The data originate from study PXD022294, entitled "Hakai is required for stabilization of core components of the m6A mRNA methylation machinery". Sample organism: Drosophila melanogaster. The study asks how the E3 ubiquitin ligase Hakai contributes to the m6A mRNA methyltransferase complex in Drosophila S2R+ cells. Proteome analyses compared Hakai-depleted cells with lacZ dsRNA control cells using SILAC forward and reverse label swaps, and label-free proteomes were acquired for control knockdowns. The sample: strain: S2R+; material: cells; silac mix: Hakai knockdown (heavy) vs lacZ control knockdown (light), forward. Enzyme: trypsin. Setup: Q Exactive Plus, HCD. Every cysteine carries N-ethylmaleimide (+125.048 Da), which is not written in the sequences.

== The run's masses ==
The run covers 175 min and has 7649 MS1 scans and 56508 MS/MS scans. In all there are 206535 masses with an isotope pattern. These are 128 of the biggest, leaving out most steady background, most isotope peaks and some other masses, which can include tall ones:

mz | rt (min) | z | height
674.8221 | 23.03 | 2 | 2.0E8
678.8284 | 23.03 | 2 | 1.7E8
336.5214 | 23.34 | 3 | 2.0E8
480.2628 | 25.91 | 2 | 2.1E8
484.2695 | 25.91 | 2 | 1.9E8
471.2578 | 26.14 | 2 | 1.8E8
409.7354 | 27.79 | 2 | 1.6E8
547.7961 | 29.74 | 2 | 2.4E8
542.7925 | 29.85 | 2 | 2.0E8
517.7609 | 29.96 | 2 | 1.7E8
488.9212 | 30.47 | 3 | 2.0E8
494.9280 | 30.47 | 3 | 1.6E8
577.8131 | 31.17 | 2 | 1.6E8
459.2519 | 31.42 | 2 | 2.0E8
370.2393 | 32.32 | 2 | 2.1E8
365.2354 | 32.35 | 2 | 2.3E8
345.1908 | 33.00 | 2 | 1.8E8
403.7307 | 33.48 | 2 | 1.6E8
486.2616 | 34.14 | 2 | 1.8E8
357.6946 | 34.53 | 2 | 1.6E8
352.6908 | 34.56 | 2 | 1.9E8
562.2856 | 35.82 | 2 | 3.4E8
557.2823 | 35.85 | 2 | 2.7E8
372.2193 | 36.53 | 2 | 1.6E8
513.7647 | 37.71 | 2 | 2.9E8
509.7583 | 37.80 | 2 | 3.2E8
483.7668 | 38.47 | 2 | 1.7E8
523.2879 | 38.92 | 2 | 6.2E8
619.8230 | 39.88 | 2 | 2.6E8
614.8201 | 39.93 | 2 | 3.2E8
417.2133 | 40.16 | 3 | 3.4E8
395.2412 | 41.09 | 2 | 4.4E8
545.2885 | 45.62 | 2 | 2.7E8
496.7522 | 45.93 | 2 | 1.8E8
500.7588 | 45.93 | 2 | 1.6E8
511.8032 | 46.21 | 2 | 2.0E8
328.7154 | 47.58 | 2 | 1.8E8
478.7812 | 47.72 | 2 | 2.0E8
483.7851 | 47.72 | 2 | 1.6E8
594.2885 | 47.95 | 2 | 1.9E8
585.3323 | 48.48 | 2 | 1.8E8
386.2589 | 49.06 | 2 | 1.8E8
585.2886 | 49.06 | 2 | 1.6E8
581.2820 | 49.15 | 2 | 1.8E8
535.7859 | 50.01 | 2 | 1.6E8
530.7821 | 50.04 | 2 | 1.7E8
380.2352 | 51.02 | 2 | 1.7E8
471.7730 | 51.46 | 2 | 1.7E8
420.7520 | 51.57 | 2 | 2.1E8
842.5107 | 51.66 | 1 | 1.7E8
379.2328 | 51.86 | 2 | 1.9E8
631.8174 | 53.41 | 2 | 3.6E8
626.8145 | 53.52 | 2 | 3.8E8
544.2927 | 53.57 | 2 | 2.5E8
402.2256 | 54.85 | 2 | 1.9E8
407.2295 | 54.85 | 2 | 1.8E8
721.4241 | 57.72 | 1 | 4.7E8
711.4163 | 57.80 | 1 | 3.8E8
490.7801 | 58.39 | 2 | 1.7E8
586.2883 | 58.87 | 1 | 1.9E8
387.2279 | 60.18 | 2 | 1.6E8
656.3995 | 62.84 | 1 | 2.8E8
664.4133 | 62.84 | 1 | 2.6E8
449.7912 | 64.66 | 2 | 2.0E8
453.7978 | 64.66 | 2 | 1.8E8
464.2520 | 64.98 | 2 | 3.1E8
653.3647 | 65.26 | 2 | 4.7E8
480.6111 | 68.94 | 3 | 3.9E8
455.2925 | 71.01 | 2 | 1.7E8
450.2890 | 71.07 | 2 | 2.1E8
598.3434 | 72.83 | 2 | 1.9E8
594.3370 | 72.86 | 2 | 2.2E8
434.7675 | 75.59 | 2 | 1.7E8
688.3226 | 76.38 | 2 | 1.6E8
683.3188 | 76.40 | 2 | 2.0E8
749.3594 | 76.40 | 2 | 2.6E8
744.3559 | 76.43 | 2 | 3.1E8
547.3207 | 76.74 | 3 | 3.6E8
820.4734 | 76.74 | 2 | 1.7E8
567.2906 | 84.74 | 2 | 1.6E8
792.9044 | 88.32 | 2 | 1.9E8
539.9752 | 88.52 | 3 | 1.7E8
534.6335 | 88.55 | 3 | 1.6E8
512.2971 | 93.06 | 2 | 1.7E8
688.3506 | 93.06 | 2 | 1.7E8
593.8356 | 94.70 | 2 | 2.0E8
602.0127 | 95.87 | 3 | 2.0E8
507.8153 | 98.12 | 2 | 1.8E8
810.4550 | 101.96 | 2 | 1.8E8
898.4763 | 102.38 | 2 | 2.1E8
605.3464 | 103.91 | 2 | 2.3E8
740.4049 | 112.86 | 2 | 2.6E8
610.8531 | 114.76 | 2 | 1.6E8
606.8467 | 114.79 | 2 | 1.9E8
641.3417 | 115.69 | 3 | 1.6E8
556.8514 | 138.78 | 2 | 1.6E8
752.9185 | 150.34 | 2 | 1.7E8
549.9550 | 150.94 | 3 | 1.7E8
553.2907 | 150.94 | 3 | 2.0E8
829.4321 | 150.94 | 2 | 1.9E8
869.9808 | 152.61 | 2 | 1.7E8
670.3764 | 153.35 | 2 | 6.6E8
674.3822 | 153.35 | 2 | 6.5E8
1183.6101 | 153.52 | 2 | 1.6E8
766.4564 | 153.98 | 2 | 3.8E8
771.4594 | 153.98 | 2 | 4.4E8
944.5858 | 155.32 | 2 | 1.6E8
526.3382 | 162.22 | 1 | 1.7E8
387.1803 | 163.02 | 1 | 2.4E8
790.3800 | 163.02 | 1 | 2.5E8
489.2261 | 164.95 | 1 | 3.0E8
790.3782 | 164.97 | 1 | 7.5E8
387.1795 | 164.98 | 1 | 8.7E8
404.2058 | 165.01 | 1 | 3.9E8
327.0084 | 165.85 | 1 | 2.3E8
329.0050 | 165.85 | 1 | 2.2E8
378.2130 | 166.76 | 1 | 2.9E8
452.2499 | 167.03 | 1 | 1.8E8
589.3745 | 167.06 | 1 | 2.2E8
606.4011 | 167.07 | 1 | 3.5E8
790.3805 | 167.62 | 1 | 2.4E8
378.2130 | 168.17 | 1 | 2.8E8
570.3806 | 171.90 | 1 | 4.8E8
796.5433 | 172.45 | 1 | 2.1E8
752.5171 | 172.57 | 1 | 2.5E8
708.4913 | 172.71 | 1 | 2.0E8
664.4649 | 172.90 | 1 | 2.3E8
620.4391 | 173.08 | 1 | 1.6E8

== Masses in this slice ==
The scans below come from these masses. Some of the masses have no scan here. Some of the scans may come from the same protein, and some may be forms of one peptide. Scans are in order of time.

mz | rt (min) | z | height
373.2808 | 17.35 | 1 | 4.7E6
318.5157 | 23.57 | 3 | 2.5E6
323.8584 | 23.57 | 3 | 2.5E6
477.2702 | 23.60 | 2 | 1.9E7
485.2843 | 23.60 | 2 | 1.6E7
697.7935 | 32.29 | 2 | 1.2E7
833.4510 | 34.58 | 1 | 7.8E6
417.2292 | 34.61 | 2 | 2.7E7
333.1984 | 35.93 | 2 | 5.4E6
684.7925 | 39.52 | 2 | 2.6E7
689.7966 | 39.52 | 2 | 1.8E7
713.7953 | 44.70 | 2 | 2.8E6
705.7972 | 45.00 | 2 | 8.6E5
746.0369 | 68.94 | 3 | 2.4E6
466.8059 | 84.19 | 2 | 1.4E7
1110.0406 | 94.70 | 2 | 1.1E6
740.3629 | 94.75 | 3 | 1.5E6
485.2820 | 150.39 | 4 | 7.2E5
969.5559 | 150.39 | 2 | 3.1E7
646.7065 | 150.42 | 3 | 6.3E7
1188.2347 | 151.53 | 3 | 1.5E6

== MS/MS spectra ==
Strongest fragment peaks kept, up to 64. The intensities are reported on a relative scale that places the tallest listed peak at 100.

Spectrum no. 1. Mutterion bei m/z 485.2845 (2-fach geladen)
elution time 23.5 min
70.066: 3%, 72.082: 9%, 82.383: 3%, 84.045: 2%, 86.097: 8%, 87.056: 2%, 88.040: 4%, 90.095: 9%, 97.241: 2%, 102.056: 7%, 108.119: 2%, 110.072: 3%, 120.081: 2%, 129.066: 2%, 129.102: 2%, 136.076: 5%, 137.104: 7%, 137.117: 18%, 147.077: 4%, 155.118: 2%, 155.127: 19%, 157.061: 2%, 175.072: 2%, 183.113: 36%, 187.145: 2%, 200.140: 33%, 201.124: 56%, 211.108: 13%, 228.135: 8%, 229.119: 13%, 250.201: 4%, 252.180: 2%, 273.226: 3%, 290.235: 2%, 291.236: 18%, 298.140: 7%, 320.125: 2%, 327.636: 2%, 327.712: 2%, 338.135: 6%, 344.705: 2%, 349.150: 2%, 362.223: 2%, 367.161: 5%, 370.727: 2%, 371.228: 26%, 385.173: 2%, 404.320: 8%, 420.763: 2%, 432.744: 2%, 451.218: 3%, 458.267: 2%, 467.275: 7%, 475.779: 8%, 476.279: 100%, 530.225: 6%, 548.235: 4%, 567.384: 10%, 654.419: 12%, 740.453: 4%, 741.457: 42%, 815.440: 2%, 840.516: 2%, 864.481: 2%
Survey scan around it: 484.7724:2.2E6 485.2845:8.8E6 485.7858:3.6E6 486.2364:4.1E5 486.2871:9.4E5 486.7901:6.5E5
Possible peptides: {"EVSSYIK[+8.0142]K[+8.0142]": "99%"}
Protein: Elongation factor 1-alpha 1 (eEF1alpha1, P08736) (or a close relative)
Fragment matches: imm V = 72.082, imm E-H2O = 84.045, imm L/I = 86.097, a1 = 102.056, imm Y = 136.076, y1-H2O = 137.117, int SS-CO = 147.077, y1 = 155.127, int SS-H2O = 157.061, int SS = 175.072, a2 = 201.124, b2-H2O = 211.108, b2 = 229.119, int IK[+8.0142] = 250.201, y2-H2O = 273.226, y2 = 291.236, b3-H2O = 298.140, int SSY-H2O = 320.125, y5++ = 327.712, int SSY = 338.135, y6-H2O++ = 362.223, y6++ = 371.228, b4-H2O = 385.173, y3 = 404.320, y7++ = 420.763, int SSYI = 451.218, precursor-H2O++ = 476.279, b5-H2O = 548.235, y4 = 567.384, y5 = 654.419, b7 = 815.440, y7 = 840.516

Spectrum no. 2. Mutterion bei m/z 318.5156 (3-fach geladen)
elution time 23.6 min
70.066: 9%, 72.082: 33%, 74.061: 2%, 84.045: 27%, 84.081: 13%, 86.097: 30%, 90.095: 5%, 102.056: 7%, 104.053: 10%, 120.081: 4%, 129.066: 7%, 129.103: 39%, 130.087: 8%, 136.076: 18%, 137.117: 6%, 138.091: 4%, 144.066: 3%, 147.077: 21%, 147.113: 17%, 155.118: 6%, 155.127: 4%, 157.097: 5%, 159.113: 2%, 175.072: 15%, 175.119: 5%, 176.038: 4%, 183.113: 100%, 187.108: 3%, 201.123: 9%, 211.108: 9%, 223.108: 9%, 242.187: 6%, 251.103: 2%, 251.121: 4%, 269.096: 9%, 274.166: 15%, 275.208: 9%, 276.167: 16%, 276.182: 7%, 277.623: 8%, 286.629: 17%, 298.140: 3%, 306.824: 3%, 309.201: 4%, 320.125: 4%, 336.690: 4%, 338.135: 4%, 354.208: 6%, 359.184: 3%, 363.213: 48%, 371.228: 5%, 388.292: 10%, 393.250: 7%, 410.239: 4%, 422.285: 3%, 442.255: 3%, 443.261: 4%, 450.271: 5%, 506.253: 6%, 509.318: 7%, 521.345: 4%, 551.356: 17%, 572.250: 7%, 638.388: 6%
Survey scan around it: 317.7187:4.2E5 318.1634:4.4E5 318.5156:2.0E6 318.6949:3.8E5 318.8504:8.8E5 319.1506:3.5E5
Compared with scan 1, this peptide measures about 16.03 Da lighter. Moved by the same mass, divided by the ion's charge: that scan's y2 to 275.208, y3 to 388.292, y4 to 551.356, y5 to 638.388, y6++ to 363.213.
Possible peptides: {"EVSSYIKK": "99%"}
Protein: Elongation factor 1-alpha 1 (eEF1alpha1, P08736) (or a close relative)
Fragment matches: imm V = 72.082, y1++ = 74.061, imm E-H2O = 84.045, imm K-NH3 = 84.081, imm L/I = 86.097, a1 = 102.056, y1-H2O = 129.103, y1-NH3 = 130.087, imm Y = 136.076, y1 = 147.113, a2 = 201.123, b2-H2O = 211.108, y2 = 275.208, y4++ = 276.182, b3-H2O = 298.140, int SSY-H2O = 320.125, int SSY = 338.135, y6-H2O++ = 354.208, y6++ = 363.213, y3 = 388.292, y4 = 551.356, y5 = 638.388

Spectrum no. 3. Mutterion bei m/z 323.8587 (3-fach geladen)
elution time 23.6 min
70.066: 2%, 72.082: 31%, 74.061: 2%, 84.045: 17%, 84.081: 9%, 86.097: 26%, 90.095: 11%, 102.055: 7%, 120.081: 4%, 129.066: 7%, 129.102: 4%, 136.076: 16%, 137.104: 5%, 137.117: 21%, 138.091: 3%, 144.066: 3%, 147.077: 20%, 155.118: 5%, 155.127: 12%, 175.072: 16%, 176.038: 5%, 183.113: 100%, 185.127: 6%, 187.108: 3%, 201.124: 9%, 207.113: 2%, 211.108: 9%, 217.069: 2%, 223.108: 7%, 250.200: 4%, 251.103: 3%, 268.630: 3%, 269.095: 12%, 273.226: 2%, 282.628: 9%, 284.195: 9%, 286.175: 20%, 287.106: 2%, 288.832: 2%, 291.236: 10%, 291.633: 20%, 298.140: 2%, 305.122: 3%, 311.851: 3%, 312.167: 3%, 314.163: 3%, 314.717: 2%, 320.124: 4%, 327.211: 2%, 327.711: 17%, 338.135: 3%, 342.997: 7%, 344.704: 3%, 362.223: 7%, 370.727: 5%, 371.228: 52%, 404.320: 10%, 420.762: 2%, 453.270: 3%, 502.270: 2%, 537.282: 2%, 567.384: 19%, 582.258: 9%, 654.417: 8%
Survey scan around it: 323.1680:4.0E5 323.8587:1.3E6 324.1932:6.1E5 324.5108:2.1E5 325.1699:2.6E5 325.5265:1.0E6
Same neutral mass as scan 1, at another charge and at about the same time. Recurring here: scan 1's y1, y2, y3, y4, y5, y5++, y6++ and y7++.
Possible peptides: {"EVSSYIK[+8.0142]K[+8.0142]": "99%"}
Protein: Elongation factor 1-alpha 1 (eEF1alpha1, P08736) (or a close relative)
Fragment matches: imm V = 72.082, imm E-H2O = 84.045, imm L/I = 86.097, a1 = 102.055, imm Y = 136.076, y1-H2O = 137.117, y1 = 155.127, a2 = 201.124, b2-H2O = 211.108, y2-H2O = 273.226, y4++ = 284.195, y2 = 291.236, b3-H2O = 298.140, int SSY-H2O = 320.124, y5++ = 327.711, int SSY = 338.135, y6-H2O++ = 362.223, y6++ = 371.228, y3 = 404.320, y7++ = 420.762, y4 = 567.384, y5 = 654.417

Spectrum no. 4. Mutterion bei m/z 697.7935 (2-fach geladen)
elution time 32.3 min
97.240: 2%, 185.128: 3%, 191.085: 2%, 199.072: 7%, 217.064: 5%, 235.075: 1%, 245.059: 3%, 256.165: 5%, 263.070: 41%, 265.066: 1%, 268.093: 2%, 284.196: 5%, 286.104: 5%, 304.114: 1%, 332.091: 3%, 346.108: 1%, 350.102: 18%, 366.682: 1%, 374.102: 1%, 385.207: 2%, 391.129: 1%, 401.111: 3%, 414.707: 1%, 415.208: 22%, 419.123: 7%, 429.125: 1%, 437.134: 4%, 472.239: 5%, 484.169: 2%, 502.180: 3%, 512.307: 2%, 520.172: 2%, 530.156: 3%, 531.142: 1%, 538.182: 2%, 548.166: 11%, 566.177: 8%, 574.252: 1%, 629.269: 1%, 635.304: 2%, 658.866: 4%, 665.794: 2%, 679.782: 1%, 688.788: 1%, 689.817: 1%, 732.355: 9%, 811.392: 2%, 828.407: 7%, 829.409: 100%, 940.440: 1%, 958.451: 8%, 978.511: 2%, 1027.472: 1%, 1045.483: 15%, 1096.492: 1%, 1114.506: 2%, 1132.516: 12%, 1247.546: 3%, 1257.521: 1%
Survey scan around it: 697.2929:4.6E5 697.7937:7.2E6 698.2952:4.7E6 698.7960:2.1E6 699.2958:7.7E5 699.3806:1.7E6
Possible peptides: {"M[+15.9949]DSSEPPYSEAR[+10.0083]": "99%"}
Protein: Elongation factor 1-alpha 1 (eEF1alpha1, P08736)
Fragment matches: y1 = 185.128, b2-CH4SO = 199.072, a2 = 235.075, b2-H2O = 245.059, y2 = 256.165, b2 = 263.070, b3-CH4SO = 286.104, int SSE = 304.114, b3-H2O = 332.091, b3 = 350.102, y6++ = 366.682, y3 = 385.207, y7++ = 415.208, b4-H2O = 419.123, b4 = 437.134, y4 = 472.239, b5-CH4SO = 502.180, a5 = 538.182, b5-H2O = 548.166, b5 = 566.177, int PPYSE = 574.252, y5 = 635.304, precursor-CH4SO++ = 665.794, precursor-H2O++ = 688.788, y6 = 732.355, y7-H2O = 811.392, y7 = 829.409, y8-H2O = 940.440, y8 = 958.451, y9-H2O = 1027.472, y9 = 1045.483, y10-H2O = 1114.506, y10 = 1132.516, y11 = 1247.546

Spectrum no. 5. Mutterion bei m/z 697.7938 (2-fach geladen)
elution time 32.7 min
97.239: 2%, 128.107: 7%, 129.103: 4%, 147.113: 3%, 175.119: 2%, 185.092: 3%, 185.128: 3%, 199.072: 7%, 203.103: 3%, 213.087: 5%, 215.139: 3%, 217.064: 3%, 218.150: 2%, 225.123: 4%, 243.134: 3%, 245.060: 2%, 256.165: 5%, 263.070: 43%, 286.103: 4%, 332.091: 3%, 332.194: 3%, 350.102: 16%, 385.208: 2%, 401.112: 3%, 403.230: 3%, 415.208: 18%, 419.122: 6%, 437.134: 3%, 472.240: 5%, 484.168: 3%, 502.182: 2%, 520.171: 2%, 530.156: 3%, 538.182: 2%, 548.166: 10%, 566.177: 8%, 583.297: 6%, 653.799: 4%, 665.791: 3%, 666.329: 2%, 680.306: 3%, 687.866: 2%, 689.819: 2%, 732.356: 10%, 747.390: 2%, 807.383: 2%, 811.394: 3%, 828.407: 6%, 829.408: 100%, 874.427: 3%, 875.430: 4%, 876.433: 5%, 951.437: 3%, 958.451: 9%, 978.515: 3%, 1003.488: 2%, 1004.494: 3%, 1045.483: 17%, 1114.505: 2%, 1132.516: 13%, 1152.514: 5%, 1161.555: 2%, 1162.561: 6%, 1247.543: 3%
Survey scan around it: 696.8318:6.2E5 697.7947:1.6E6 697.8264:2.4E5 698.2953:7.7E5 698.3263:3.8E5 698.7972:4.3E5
The same precursor as scan 4 and at about the same time. The peaks in common include that scan's y4, y6, y7, y7++, y8, y9, y10 and y11.
Possible peptides: {"M[+15.9949]DSSEPPYSEAR[+10.0083]": "99%"}
Protein: Elongation factor 1-alpha 1 (eEF1alpha1, P08736)
Fragment matches: y1 = 185.128, b2-CH4SO = 199.072, b2-H2O = 245.060, y2 = 256.165, b2 = 263.070, b3-CH4SO = 286.103, b3-H2O = 332.091, b3 = 350.102, y3 = 385.208, y7++ = 415.208, b4-H2O = 419.122, b4 = 437.134, y4 = 472.240, b5-CH4SO = 502.182, a5 = 538.182, b5-H2O = 548.166, b5 = 566.177, precursor-CH4SO++ = 665.791, y6 = 732.356, y7-H2O = 811.394, y7 = 829.408, y8 = 958.451, y9 = 1045.483, y10-H2O = 1114.505, y10 = 1132.516, y11 = 1247.543

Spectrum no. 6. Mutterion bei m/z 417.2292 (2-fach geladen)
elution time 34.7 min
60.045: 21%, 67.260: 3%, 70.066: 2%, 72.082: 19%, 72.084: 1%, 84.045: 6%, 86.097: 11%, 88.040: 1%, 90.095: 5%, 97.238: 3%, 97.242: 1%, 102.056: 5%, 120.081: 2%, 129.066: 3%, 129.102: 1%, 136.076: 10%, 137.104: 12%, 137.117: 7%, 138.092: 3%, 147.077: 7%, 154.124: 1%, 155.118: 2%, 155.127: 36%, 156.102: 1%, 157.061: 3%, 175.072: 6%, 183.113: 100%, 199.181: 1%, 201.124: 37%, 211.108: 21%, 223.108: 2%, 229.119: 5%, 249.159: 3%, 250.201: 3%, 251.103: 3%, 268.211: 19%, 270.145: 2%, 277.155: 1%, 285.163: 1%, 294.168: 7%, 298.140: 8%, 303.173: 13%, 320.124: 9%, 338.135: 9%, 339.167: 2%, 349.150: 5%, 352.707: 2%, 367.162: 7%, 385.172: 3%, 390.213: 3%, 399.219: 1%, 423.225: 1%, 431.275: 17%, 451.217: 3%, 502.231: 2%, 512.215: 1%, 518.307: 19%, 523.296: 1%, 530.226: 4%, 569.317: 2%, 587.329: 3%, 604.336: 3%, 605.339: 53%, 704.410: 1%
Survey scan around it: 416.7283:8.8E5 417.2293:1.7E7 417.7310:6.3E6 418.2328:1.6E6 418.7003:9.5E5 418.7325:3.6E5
Compared with scan 3, this peptide measures about 136.11 Da lighter. The peaks in common include that scan's y1. Shifted by that mass, divided by the ion's charge: scan 3's y3 to 268.211 (y2 here), y4 to 431.275 (y3 here), y5 to 518.307 (y4 here), y6++ to 303.173 (y5++ here), y7++ to 352.707 (y6++ here).
Possible peptides: {"EVSSYIK[+8.0142]": "99%"}
Protein: Elongation factor 1-alpha 1 (eEF1alpha1, P08736) (or a close relative)
Fragment matches: imm S = 60.045, imm V = 72.082, imm E-H2O = 84.045, imm L/I = 86.097, a1 = 102.056, imm Y = 136.076, y1-H2O = 137.117, int SS-CO = 147.077, y1 = 155.127, int SS-H2O = 157.061, int SS = 175.072, a2 = 201.124, b2-H2O = 211.108, int SY-CO = 223.108, b2 = 229.119, int YI-CO = 249.159, y2-H2O = 250.201, int SY = 251.103, y2 = 268.211, int YI = 277.155, y5-H2O++ = 294.168, b3-H2O = 298.140, y5++ = 303.173, int SSY-H2O = 320.124, int SSY = 338.135, y6++ = 352.707, b4-H2O = 385.172, y3 = 431.275, int SSYI = 451.217, y4 = 518.307, y5-H2O = 587.329, y5 = 605.339, y6 = 704.410

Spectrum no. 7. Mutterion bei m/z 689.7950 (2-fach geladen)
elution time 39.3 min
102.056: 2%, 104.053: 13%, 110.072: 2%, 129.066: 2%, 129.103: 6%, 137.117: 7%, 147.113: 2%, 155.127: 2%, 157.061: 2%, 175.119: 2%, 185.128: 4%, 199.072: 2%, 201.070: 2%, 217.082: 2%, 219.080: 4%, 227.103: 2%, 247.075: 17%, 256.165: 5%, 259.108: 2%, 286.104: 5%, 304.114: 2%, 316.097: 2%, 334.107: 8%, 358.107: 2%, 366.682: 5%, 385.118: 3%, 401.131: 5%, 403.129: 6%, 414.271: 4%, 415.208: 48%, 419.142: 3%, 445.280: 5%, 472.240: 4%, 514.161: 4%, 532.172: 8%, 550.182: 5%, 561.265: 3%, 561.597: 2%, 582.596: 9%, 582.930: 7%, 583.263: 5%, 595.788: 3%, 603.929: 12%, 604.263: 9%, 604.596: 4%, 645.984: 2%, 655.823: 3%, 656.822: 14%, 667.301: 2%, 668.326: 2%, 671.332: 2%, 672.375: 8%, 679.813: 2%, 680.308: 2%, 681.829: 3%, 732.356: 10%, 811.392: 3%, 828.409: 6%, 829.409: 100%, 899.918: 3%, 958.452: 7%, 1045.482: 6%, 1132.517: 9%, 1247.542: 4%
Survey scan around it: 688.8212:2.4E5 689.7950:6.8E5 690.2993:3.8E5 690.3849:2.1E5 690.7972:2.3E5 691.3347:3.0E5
Compared with scan 4, the neutral mass is about 16.00 Da lighter. Shared peaks include that scan's y6, y6++, y7, y7++, y8, y9, y10 and y11. Moved by the same mass: that scan's b2 to 247.075, b3 to 334.107, b5 to 550.182.
Possible peptides: {"MDSSEPPYSEAR[+10.0083]": "99%"}
Protein: Elongation factor 1-alpha 1 (eEF1alpha1, P08736)
Fragment matches: imm E = 102.056, imm M = 104.053, y1 = 185.128, int SE-H2O = 199.072, int SE = 217.082, a2 = 219.080, int EP = 227.103, b2 = 247.075, y2 = 256.165, int SSE-H2O = 286.104, int SSE = 304.114, b3-H2O = 316.097, b3 = 334.107, y6++ = 366.682, b4-H2O = 403.129, y7++ = 415.208, int DSSE = 419.142, y4 = 472.240, b5-H2O = 532.172, b5 = 550.182, y6 = 732.356, y7-H2O = 811.392, y7 = 829.409, y8 = 958.452, y9 = 1045.482, y10 = 1132.517, y11 = 1247.542

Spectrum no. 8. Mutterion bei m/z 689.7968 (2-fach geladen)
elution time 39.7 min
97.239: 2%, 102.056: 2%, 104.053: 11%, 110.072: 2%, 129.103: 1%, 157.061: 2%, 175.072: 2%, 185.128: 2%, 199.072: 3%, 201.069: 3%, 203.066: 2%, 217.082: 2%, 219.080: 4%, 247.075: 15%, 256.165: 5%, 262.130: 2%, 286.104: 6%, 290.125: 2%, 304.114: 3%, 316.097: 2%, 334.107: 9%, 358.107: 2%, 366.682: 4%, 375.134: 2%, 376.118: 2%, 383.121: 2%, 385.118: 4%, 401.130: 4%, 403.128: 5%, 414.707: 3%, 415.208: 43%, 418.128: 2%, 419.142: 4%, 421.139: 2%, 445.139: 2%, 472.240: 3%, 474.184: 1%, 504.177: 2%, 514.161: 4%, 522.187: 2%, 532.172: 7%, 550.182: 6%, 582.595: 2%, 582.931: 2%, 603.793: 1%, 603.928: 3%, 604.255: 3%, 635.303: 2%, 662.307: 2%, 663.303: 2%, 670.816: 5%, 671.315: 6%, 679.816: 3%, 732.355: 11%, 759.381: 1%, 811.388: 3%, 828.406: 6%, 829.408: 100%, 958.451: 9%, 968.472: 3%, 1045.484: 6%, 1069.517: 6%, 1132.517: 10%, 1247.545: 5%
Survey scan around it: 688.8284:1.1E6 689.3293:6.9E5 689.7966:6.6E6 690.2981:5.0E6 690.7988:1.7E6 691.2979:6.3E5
The same precursor as scan 7 and at about the same time. Recurring here: scan 7's y6, y6++, y7, y7++, y8, y9, y10 and y11.
Possible peptides: {"MDSSEPPYSEAR[+10.0083]": "99%"}
Protein: Elongation factor 1-alpha 1 (eEF1alpha1, P08736)
Fragment matches: imm E = 102.056, imm M = 104.053, int SS-H2O = 157.061, int SS = 175.072, y1 = 185.128, int SE-H2O = 199.072, int DS = 203.066, int SE = 217.082, a2 = 219.080, b2 = 247.075, y2 = 256.165, int SSE-H2O = 286.104, int SSE = 304.114, b3-H2O = 316.097, b3 = 334.107, y6++ = 366.682, b4-H2O = 403.128, y7++ = 415.208, int DSSE = 419.142, b4 = 421.139, y4 = 472.240, a5 = 522.187, b5-H2O = 532.172, b5 = 550.182, y5 = 635.303, y6 = 732.355, y7 = 829.408, y8 = 958.451, y9 = 1045.484, y10 = 1132.517, y11 = 1247.545

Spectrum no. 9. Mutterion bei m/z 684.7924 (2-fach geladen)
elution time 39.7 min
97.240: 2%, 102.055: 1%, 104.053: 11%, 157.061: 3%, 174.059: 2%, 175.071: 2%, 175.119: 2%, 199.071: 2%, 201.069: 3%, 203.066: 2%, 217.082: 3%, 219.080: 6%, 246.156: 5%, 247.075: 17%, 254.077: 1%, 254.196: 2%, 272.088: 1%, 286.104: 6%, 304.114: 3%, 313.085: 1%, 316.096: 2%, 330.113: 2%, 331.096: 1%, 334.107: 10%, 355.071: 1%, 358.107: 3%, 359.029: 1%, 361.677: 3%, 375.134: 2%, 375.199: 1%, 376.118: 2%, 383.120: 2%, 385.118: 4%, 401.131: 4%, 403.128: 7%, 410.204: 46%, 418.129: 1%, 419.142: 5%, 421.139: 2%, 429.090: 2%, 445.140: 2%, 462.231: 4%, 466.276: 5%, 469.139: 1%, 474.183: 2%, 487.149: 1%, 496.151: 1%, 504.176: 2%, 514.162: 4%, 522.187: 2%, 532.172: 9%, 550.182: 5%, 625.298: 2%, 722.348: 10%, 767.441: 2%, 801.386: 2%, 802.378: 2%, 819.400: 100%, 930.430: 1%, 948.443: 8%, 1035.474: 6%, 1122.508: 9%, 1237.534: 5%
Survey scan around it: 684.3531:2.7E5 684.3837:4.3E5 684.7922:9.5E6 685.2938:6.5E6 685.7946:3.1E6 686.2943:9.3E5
Compared with scan 7, the neutral mass is about 10.01 Da lighter. Shared peaks include scan 7's b2, b3 and b5. Shifted by that mass, divided by the ion's charge: scan 7's y1 to 175.119, y2 to 246.156, y4 to 462.231, y6 to 722.348, y6++ to 361.677.
Possible peptides: {"MDSSEPPYSEAR": "99%"}
Protein: Elongation factor 1-alpha 1 (eEF1alpha1, P08736)
Fragment matches: imm E = 102.055, imm M = 104.053, int SS-H2O = 157.061, int SS = 175.071, y1 = 175.119, int SE-H2O = 199.071, int DS = 203.066, int SE = 217.082, a2 = 219.080, y2 = 246.156, b2 = 247.075, int SSE-H2O = 286.104, int SSE = 304.114, b3-H2O = 316.096, b3 = 334.107, y6++ = 361.677, y3 = 375.199, b4-H2O = 403.128, y7++ = 410.204, int DSSE = 419.142, b4 = 421.139, y4 = 462.231, a5 = 522.187, b5-H2O = 532.172, b5 = 550.182, y5 = 625.298, y6 = 722.348, y7-H2O = 801.386, y7-NH3 = 802.378, y7 = 819.400, y8-H2O = 930.430, y8 = 948.443, y9 = 1035.474, y10 = 1122.508, y11 = 1237.534

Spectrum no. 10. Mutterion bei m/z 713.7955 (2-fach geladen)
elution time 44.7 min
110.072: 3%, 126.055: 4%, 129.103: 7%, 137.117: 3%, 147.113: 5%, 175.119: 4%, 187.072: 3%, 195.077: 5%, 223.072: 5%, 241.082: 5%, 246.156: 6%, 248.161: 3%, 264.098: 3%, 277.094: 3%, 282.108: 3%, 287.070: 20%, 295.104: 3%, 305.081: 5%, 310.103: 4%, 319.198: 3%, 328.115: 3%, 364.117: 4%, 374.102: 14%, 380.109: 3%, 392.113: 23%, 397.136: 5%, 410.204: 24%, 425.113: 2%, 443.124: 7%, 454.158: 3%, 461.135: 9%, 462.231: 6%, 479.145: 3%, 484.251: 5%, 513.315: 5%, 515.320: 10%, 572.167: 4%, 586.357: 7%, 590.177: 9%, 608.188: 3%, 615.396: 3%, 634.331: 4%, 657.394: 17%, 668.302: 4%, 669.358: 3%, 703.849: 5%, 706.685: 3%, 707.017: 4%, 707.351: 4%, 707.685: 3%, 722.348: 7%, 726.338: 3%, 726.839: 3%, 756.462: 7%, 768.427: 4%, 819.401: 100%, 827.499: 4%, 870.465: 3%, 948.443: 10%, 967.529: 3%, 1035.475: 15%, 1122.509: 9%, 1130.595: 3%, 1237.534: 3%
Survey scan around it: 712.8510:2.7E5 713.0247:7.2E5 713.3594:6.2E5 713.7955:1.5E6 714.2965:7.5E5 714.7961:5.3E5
Compared with scan 9, the neutral mass is about 58.01 Da heavier. The peaks in common include scan 9's y4, y6, y7, y7++, y8, y9, y10 and y11. Shifted by that mass: that scan's b2 to 305.081, b3 to 392.113, b4 to 479.145, b5 to 608.188.
Possible peptides: {"[+42.0106]-M[+15.9949]DSSEPPYSEAR": "90%"}
Protein: Elongation factor 1-alpha 1 (eEF1alpha1, P08736)
Fragment matches: y1 = 175.119, b2-CH4SO = 241.082, y2 = 246.156, b2-H2O = 287.070, b2 = 305.081, b3-CH4SO = 328.115, a3 = 364.117, b3-H2O = 374.102, b3 = 392.113, y7++ = 410.204, b4-H2O = 461.135, y4 = 462.231, b4 = 479.145, b5-H2O = 590.177, b5 = 608.188, y6 = 722.348, y7 = 819.401, y8 = 948.443, y9 = 1035.475, y10 = 1122.509, y11 = 1237.534

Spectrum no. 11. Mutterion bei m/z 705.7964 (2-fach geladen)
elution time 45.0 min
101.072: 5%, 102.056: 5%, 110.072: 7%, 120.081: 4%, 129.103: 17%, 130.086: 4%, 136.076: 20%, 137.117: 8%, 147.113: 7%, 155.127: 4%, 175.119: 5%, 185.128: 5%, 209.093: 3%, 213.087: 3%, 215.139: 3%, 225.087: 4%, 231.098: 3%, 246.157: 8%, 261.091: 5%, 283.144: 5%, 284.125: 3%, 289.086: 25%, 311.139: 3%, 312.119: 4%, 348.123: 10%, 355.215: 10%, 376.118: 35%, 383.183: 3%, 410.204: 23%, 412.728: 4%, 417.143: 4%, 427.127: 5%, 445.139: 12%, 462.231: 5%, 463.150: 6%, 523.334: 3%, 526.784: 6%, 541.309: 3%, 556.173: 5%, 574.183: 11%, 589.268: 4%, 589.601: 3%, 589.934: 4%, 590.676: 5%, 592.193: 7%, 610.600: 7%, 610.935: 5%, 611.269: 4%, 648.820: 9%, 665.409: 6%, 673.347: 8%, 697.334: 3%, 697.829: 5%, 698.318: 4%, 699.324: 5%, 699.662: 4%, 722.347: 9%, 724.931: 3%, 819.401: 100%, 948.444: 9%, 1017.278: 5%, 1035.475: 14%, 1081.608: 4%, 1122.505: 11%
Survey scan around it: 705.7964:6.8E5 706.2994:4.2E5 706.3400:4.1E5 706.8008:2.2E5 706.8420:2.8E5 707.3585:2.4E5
Relative to scan 10, this peptide measures about 16.00 Da lighter. Recurring here: that scan's y2, y4, y6, y7, y7++, y8, y9 and y10. Moved by the same mass: scan 10's b2 to 289.086, b3 to 376.118, b4 to 463.150, b5 to 592.193.
Possible peptides: {"[+42.0106]-MDSSEPPYSEAR": "85%", "anything else": "15%"}
Protein: Elongation factor 1-alpha 1 (eEF1alpha1, P08736)
Fragment matches: imm E = 102.056, imm Y = 136.076, y1 = 175.119, y2 = 246.157, a2 = 261.091, b2 = 289.086, a3 = 348.123, b3 = 376.118, y7++ = 410.204, b4-H2O = 445.139, y4 = 462.231, b4 = 463.150, b5-H2O = 574.183, b5 = 592.193, y6 = 722.347, y7 = 819.401, y8 = 948.444, y9 = 1035.475, y10 = 1122.505

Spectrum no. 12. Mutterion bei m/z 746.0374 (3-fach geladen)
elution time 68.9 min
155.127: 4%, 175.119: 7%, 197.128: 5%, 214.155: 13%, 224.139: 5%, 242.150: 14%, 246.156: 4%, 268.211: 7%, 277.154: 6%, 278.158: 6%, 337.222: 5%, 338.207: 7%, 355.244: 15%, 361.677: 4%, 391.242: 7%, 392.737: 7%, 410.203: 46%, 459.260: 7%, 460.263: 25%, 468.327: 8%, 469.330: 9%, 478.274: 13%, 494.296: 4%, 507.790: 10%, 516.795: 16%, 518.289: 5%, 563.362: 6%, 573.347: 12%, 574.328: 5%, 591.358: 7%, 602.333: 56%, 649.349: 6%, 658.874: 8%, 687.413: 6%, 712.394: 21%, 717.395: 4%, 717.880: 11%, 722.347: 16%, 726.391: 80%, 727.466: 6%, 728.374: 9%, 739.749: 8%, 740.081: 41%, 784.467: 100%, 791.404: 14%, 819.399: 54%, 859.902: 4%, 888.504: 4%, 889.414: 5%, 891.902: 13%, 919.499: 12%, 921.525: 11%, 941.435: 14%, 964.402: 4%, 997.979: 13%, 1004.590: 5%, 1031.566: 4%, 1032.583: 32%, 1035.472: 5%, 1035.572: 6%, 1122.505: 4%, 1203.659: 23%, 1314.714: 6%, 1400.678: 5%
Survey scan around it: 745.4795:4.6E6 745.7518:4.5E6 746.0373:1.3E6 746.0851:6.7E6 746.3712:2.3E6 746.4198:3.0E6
Compared with scan 10, the neutral mass is about 809.51 Da heavier. The peaks in common include that scan's y1, y2, y6, y7, y7++, y9 and y10.
Possible peptides: {"QLIVGVNKM[+15.9949]DSSEPPYSEAR": "90%"}
Protein: Elongation factor 1-alpha 1 (eEF1alpha1, P08736)
Fragment matches: y1 = 175.119, a2 = 214.155, b2-H2O = 224.139, b2 = 242.150, y2 = 246.156, b3-H2O = 337.222, b3-NH3 = 338.207, y6++ = 361.677, y7++ = 410.203, b5-NH3 = 494.296, y6 = 722.347, y7 = 819.399, y16-CH4SO++ = 859.902, y16++ = 891.902, y17++ = 941.435, y18++ = 997.979, y9 = 1035.472, y10 = 1122.505, b13-NH3 = 1400.678

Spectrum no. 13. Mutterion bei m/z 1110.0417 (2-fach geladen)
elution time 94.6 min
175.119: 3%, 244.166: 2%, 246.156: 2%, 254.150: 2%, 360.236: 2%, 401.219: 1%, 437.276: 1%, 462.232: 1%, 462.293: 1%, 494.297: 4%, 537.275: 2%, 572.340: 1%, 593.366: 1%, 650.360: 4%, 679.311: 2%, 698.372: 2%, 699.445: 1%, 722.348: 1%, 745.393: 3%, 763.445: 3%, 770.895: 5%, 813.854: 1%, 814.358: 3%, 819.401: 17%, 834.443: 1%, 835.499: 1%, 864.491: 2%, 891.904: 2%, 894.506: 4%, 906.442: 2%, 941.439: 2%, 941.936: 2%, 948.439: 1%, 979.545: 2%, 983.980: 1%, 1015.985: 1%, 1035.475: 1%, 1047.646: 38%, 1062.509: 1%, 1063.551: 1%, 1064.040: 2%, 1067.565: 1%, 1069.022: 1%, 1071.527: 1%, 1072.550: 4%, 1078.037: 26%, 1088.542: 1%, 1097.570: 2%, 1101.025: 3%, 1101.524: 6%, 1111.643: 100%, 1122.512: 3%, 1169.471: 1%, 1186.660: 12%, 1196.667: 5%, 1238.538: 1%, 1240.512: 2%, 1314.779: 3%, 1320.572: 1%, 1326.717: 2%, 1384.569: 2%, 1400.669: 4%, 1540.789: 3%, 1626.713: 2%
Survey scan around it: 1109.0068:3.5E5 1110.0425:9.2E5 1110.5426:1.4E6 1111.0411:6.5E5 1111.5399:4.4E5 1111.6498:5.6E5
Compared with scan 12, the neutral mass is about 17.02 Da lighter. The peaks in common include that scan's y1, y2, y6, y7, y9, y10, y16++ and y17++.
Possible peptides: {"[-17.0265]-QLIVGVNKM[+15.9949]DSSEPPYSEAR": "99%"}
Protein: Elongation factor 1-alpha 1 (eEF1alpha1, P08736)
Fragment matches: y1 = 175.119, y2 = 246.156, b4 = 437.276, y4 = 462.232, b5 = 494.297, b6 = 593.366, y6 = 722.348, y14++ = 813.854, y7 = 819.401, b8 = 835.499, y16++ = 891.904, y17++ = 941.439, y17++ M+1 = 941.936, y8 = 948.439, y9 = 1035.475, precursor-CH4SO++ = 1078.037, b10 = 1097.570, precursor-H2O++ = 1101.025, precursor-NH3++ = 1101.524, y10 = 1122.512, y12-CH4SO = 1320.572, y12 = 1384.569, b13 = 1400.669, y14 = 1626.713

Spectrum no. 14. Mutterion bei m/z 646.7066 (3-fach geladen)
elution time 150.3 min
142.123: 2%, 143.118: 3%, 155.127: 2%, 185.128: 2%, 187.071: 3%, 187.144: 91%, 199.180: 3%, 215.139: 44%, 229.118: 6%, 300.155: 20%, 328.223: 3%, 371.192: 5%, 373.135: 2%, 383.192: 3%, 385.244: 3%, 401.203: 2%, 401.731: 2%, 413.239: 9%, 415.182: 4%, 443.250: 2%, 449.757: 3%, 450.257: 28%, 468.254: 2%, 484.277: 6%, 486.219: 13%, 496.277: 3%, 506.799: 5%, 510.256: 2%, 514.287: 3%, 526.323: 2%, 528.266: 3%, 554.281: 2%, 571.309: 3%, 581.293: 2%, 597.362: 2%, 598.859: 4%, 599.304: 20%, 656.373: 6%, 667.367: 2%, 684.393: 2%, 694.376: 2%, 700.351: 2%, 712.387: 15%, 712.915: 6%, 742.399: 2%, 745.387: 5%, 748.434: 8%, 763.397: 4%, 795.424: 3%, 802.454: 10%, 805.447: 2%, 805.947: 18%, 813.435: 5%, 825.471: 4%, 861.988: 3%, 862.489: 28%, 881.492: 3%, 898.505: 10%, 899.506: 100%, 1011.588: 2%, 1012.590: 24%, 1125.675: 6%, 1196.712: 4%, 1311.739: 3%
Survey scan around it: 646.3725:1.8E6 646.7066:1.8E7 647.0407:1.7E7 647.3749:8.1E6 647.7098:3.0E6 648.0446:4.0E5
Possible peptides: {"TLIDALDAILPPAR[+10.0083]PTDK[+8.0142]": "99%"}
Protein: Elongation factor 1-alpha 1 (eEF1alpha1, P08736)
Fragment matches: y1 = 155.127, int AL = 185.128, int DA = 187.071, a2 = 187.144, b2 = 215.139, int ID = 229.118, int IDA = 300.155, b3 = 328.223, int ALDA = 371.192, y7++ = 401.731, int LIDA = 413.239, int DALD = 415.182, b4 = 443.250, y8++ = 450.257, y4 = 468.254, b5-H2O = 496.277, y9++ = 506.799, b5 = 514.287, y11++ = 598.859, y12++ = 656.373, y13++ = 712.915, b7 = 742.399, y14++ = 748.434, b8-H2O = 795.424, y7 = 802.454, y15++ = 805.947, b8 = 813.435, y16++ = 862.489, y8-H2O = 881.492, y8 = 899.506, y9 = 1012.590, y10 = 1125.675, y11 = 1196.712, y12 = 1311.739

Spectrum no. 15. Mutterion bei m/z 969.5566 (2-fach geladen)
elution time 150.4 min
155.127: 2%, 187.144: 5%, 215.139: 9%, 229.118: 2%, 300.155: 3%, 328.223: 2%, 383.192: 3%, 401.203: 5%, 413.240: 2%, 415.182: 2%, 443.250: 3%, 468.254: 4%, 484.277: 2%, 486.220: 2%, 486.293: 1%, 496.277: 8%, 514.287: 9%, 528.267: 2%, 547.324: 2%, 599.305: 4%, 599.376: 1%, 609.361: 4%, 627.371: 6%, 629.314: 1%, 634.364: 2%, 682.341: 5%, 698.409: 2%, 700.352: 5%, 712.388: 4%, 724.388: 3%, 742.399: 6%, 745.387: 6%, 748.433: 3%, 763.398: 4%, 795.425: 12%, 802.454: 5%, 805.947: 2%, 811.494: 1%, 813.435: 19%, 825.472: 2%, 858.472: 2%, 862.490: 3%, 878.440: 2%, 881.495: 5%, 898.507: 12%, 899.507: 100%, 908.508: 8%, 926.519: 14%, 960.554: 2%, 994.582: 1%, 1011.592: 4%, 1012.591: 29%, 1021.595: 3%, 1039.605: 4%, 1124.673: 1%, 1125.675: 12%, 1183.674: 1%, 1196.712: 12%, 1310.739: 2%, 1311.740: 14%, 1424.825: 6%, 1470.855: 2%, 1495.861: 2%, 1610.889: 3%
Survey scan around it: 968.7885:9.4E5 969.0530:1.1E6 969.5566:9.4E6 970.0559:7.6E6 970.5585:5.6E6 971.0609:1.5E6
Same neutral mass as scan 14, at another charge and at about the same time. Shared peaks include that scan's y8, y9, y10, y11, y12, y14++, y15++ and y16++.
Possible peptides: {"TLIDALDAILPPAR[+10.0083]PTDK[+8.0142]": "99%"}
Protein: Elongation factor 1-alpha 1 (eEF1alpha1, P08736)
Fragment matches: y1 = 155.127, a2 = 187.144, b2 = 215.139, int ID = 229.118, int IDA = 300.155, b3 = 328.223, int LIDA = 413.240, int DALD = 415.182, b4 = 443.250, y4 = 468.254, a5 = 486.293, b5-H2O = 496.277, b5 = 514.287, a6 = 599.376, b6-H2O = 609.361, b6 = 627.371, y5 = 634.364, b7-H2O = 724.388, b7 = 742.399, y14++ = 748.433, b8-H2O = 795.425, y7 = 802.454, y15++ = 805.947, b8 = 813.435, y16++ = 862.490, y8-H2O = 881.495, y8 = 899.507, b9-H2O = 908.508, b9 = 926.519, precursor-H2O++ = 960.554, y9-H2O = 994.582, y9 = 1012.591, b10-H2O = 1021.595, b10 = 1039.605, y10 = 1125.675, y11 = 1196.712, y12 = 1311.740, y13 = 1424.825, b14 = 1470.855, y14 = 1495.861, y15 = 1610.889

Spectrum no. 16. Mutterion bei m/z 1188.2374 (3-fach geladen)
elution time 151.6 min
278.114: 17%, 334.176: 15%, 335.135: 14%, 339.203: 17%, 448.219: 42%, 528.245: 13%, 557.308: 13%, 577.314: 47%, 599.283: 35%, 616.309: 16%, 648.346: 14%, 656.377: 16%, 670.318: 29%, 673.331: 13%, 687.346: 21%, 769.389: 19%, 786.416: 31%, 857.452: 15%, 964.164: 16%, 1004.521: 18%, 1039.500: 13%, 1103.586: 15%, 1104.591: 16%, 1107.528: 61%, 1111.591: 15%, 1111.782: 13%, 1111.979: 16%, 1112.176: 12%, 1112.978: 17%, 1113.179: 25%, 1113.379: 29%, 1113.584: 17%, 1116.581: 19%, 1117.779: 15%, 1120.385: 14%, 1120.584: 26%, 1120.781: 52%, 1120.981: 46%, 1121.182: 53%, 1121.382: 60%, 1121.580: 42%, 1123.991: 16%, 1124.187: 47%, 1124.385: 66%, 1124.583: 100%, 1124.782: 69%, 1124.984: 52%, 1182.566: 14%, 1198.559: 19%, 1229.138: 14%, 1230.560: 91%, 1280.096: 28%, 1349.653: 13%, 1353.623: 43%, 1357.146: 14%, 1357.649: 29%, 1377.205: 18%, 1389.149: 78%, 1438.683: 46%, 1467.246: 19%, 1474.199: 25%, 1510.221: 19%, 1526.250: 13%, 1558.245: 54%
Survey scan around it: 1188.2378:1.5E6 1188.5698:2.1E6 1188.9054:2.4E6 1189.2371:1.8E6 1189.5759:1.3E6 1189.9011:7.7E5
Possible peptides: {"IGYNPAAVAFVPISGWHGDNM[+15.9949]LEPSTNMPWFK": "90%"}
Protein: Elongation factor 1-alpha 1 (eEF1alpha1, P08736)
Fragment matches: int YN = 278.114, b3 = 334.176, int GYN = 335.135, int PAAV = 339.203, b4 = 448.219, b5-NH3 = 528.245, int PAAVAF = 557.308, y4 = 577.314, b6-NH3 = 599.283, b6 = 616.309, b7-NH3 = 670.318, b7 = 687.346, b8-NH3 = 769.389, b8 = 786.416, b9 = 857.452, b10 = 1004.521, b11 = 1103.586, b11 M+1 = 1104.591, y9 = 1107.528, precursor-NH3+++ = 1182.566, y21-CH4SO++ = 1198.559, y21++ = 1230.560, y22++ = 1280.096, y11 = 1349.653, y23++ = 1353.623, y24-CH4SO++ = 1357.146, y24-CH4SO++ M+1 = 1357.649, y24++ = 1389.149, y25++ = 1438.683, y26++ = 1474.199, y28-CH4SO++ = 1526.250, y28++ = 1558.245

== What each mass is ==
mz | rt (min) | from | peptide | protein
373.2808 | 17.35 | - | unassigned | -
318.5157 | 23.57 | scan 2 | EVSSYIKK | eEF1alpha1 (or a close relative)
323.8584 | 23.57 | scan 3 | EVSSYIK[+8.0142]K[+8.0142] | eEF1alpha1 (or a close relative)
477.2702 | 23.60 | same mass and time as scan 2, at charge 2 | EVSSYIKK | eEF1alpha1 (or a close relative)
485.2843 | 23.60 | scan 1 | EVSSYIK[+8.0142]K[+8.0142] | eEF1alpha1 (or a close relative)
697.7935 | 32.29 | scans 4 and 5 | M[+15.9949]DSSEPPYSEAR[+10.0083] | eEF1alpha1
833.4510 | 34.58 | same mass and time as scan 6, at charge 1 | EVSSYIK[+8.0142] | eEF1alpha1 (or a close relative)
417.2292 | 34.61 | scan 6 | EVSSYIK[+8.0142] | eEF1alpha1 (or a close relative)
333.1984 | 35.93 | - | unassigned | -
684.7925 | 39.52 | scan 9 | MDSSEPPYSEAR | eEF1alpha1
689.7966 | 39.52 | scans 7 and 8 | MDSSEPPYSEAR[+10.0083] | eEF1alpha1
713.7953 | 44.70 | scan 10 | [+42.0106]-M[+15.9949]DSSEPPYSEAR | eEF1alpha1
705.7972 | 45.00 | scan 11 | [+42.0106]-MDSSEPPYSEAR | eEF1alpha1
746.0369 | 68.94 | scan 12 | QLIVGVNKM[+15.9949]DSSEPPYSEAR | eEF1alpha1
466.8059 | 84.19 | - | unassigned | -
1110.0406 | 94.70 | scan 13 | [-17.0265]-QLIVGVNKM[+15.9949]DSSEPPYSEAR | eEF1alpha1
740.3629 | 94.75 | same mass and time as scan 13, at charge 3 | [-17.0265]-QLIVGVNKM[+15.9949]DSSEPPYSEAR | eEF1alpha1
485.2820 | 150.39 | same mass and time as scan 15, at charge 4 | TLIDALDAILPPAR[+10.0083]PTDK[+8.0142] | eEF1alpha1
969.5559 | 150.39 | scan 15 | TLIDALDAILPPAR[+10.0083]PTDK[+8.0142] | eEF1alpha1
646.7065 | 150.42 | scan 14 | TLIDALDAILPPAR[+10.0083]PTDK[+8.0142] | eEF1alpha1
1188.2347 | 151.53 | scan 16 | IGYNPAAVAFVPISGWHGDNM[+15.9949]LEPSTNMPWFK | eEF1alpha1

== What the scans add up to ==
- Scans 1, 2, 3, 4, 5, 6, 7, 8, 9, 10, 11, 12, 13, 14, 15 and 16: 6 peptides of Elongation factor 1-alpha 1 (eEF1alpha1, P08736). These scans cover residues 147-166, 173-212 and 227-244 of its 463 residues. 2 of the peptides could also come from a close relative.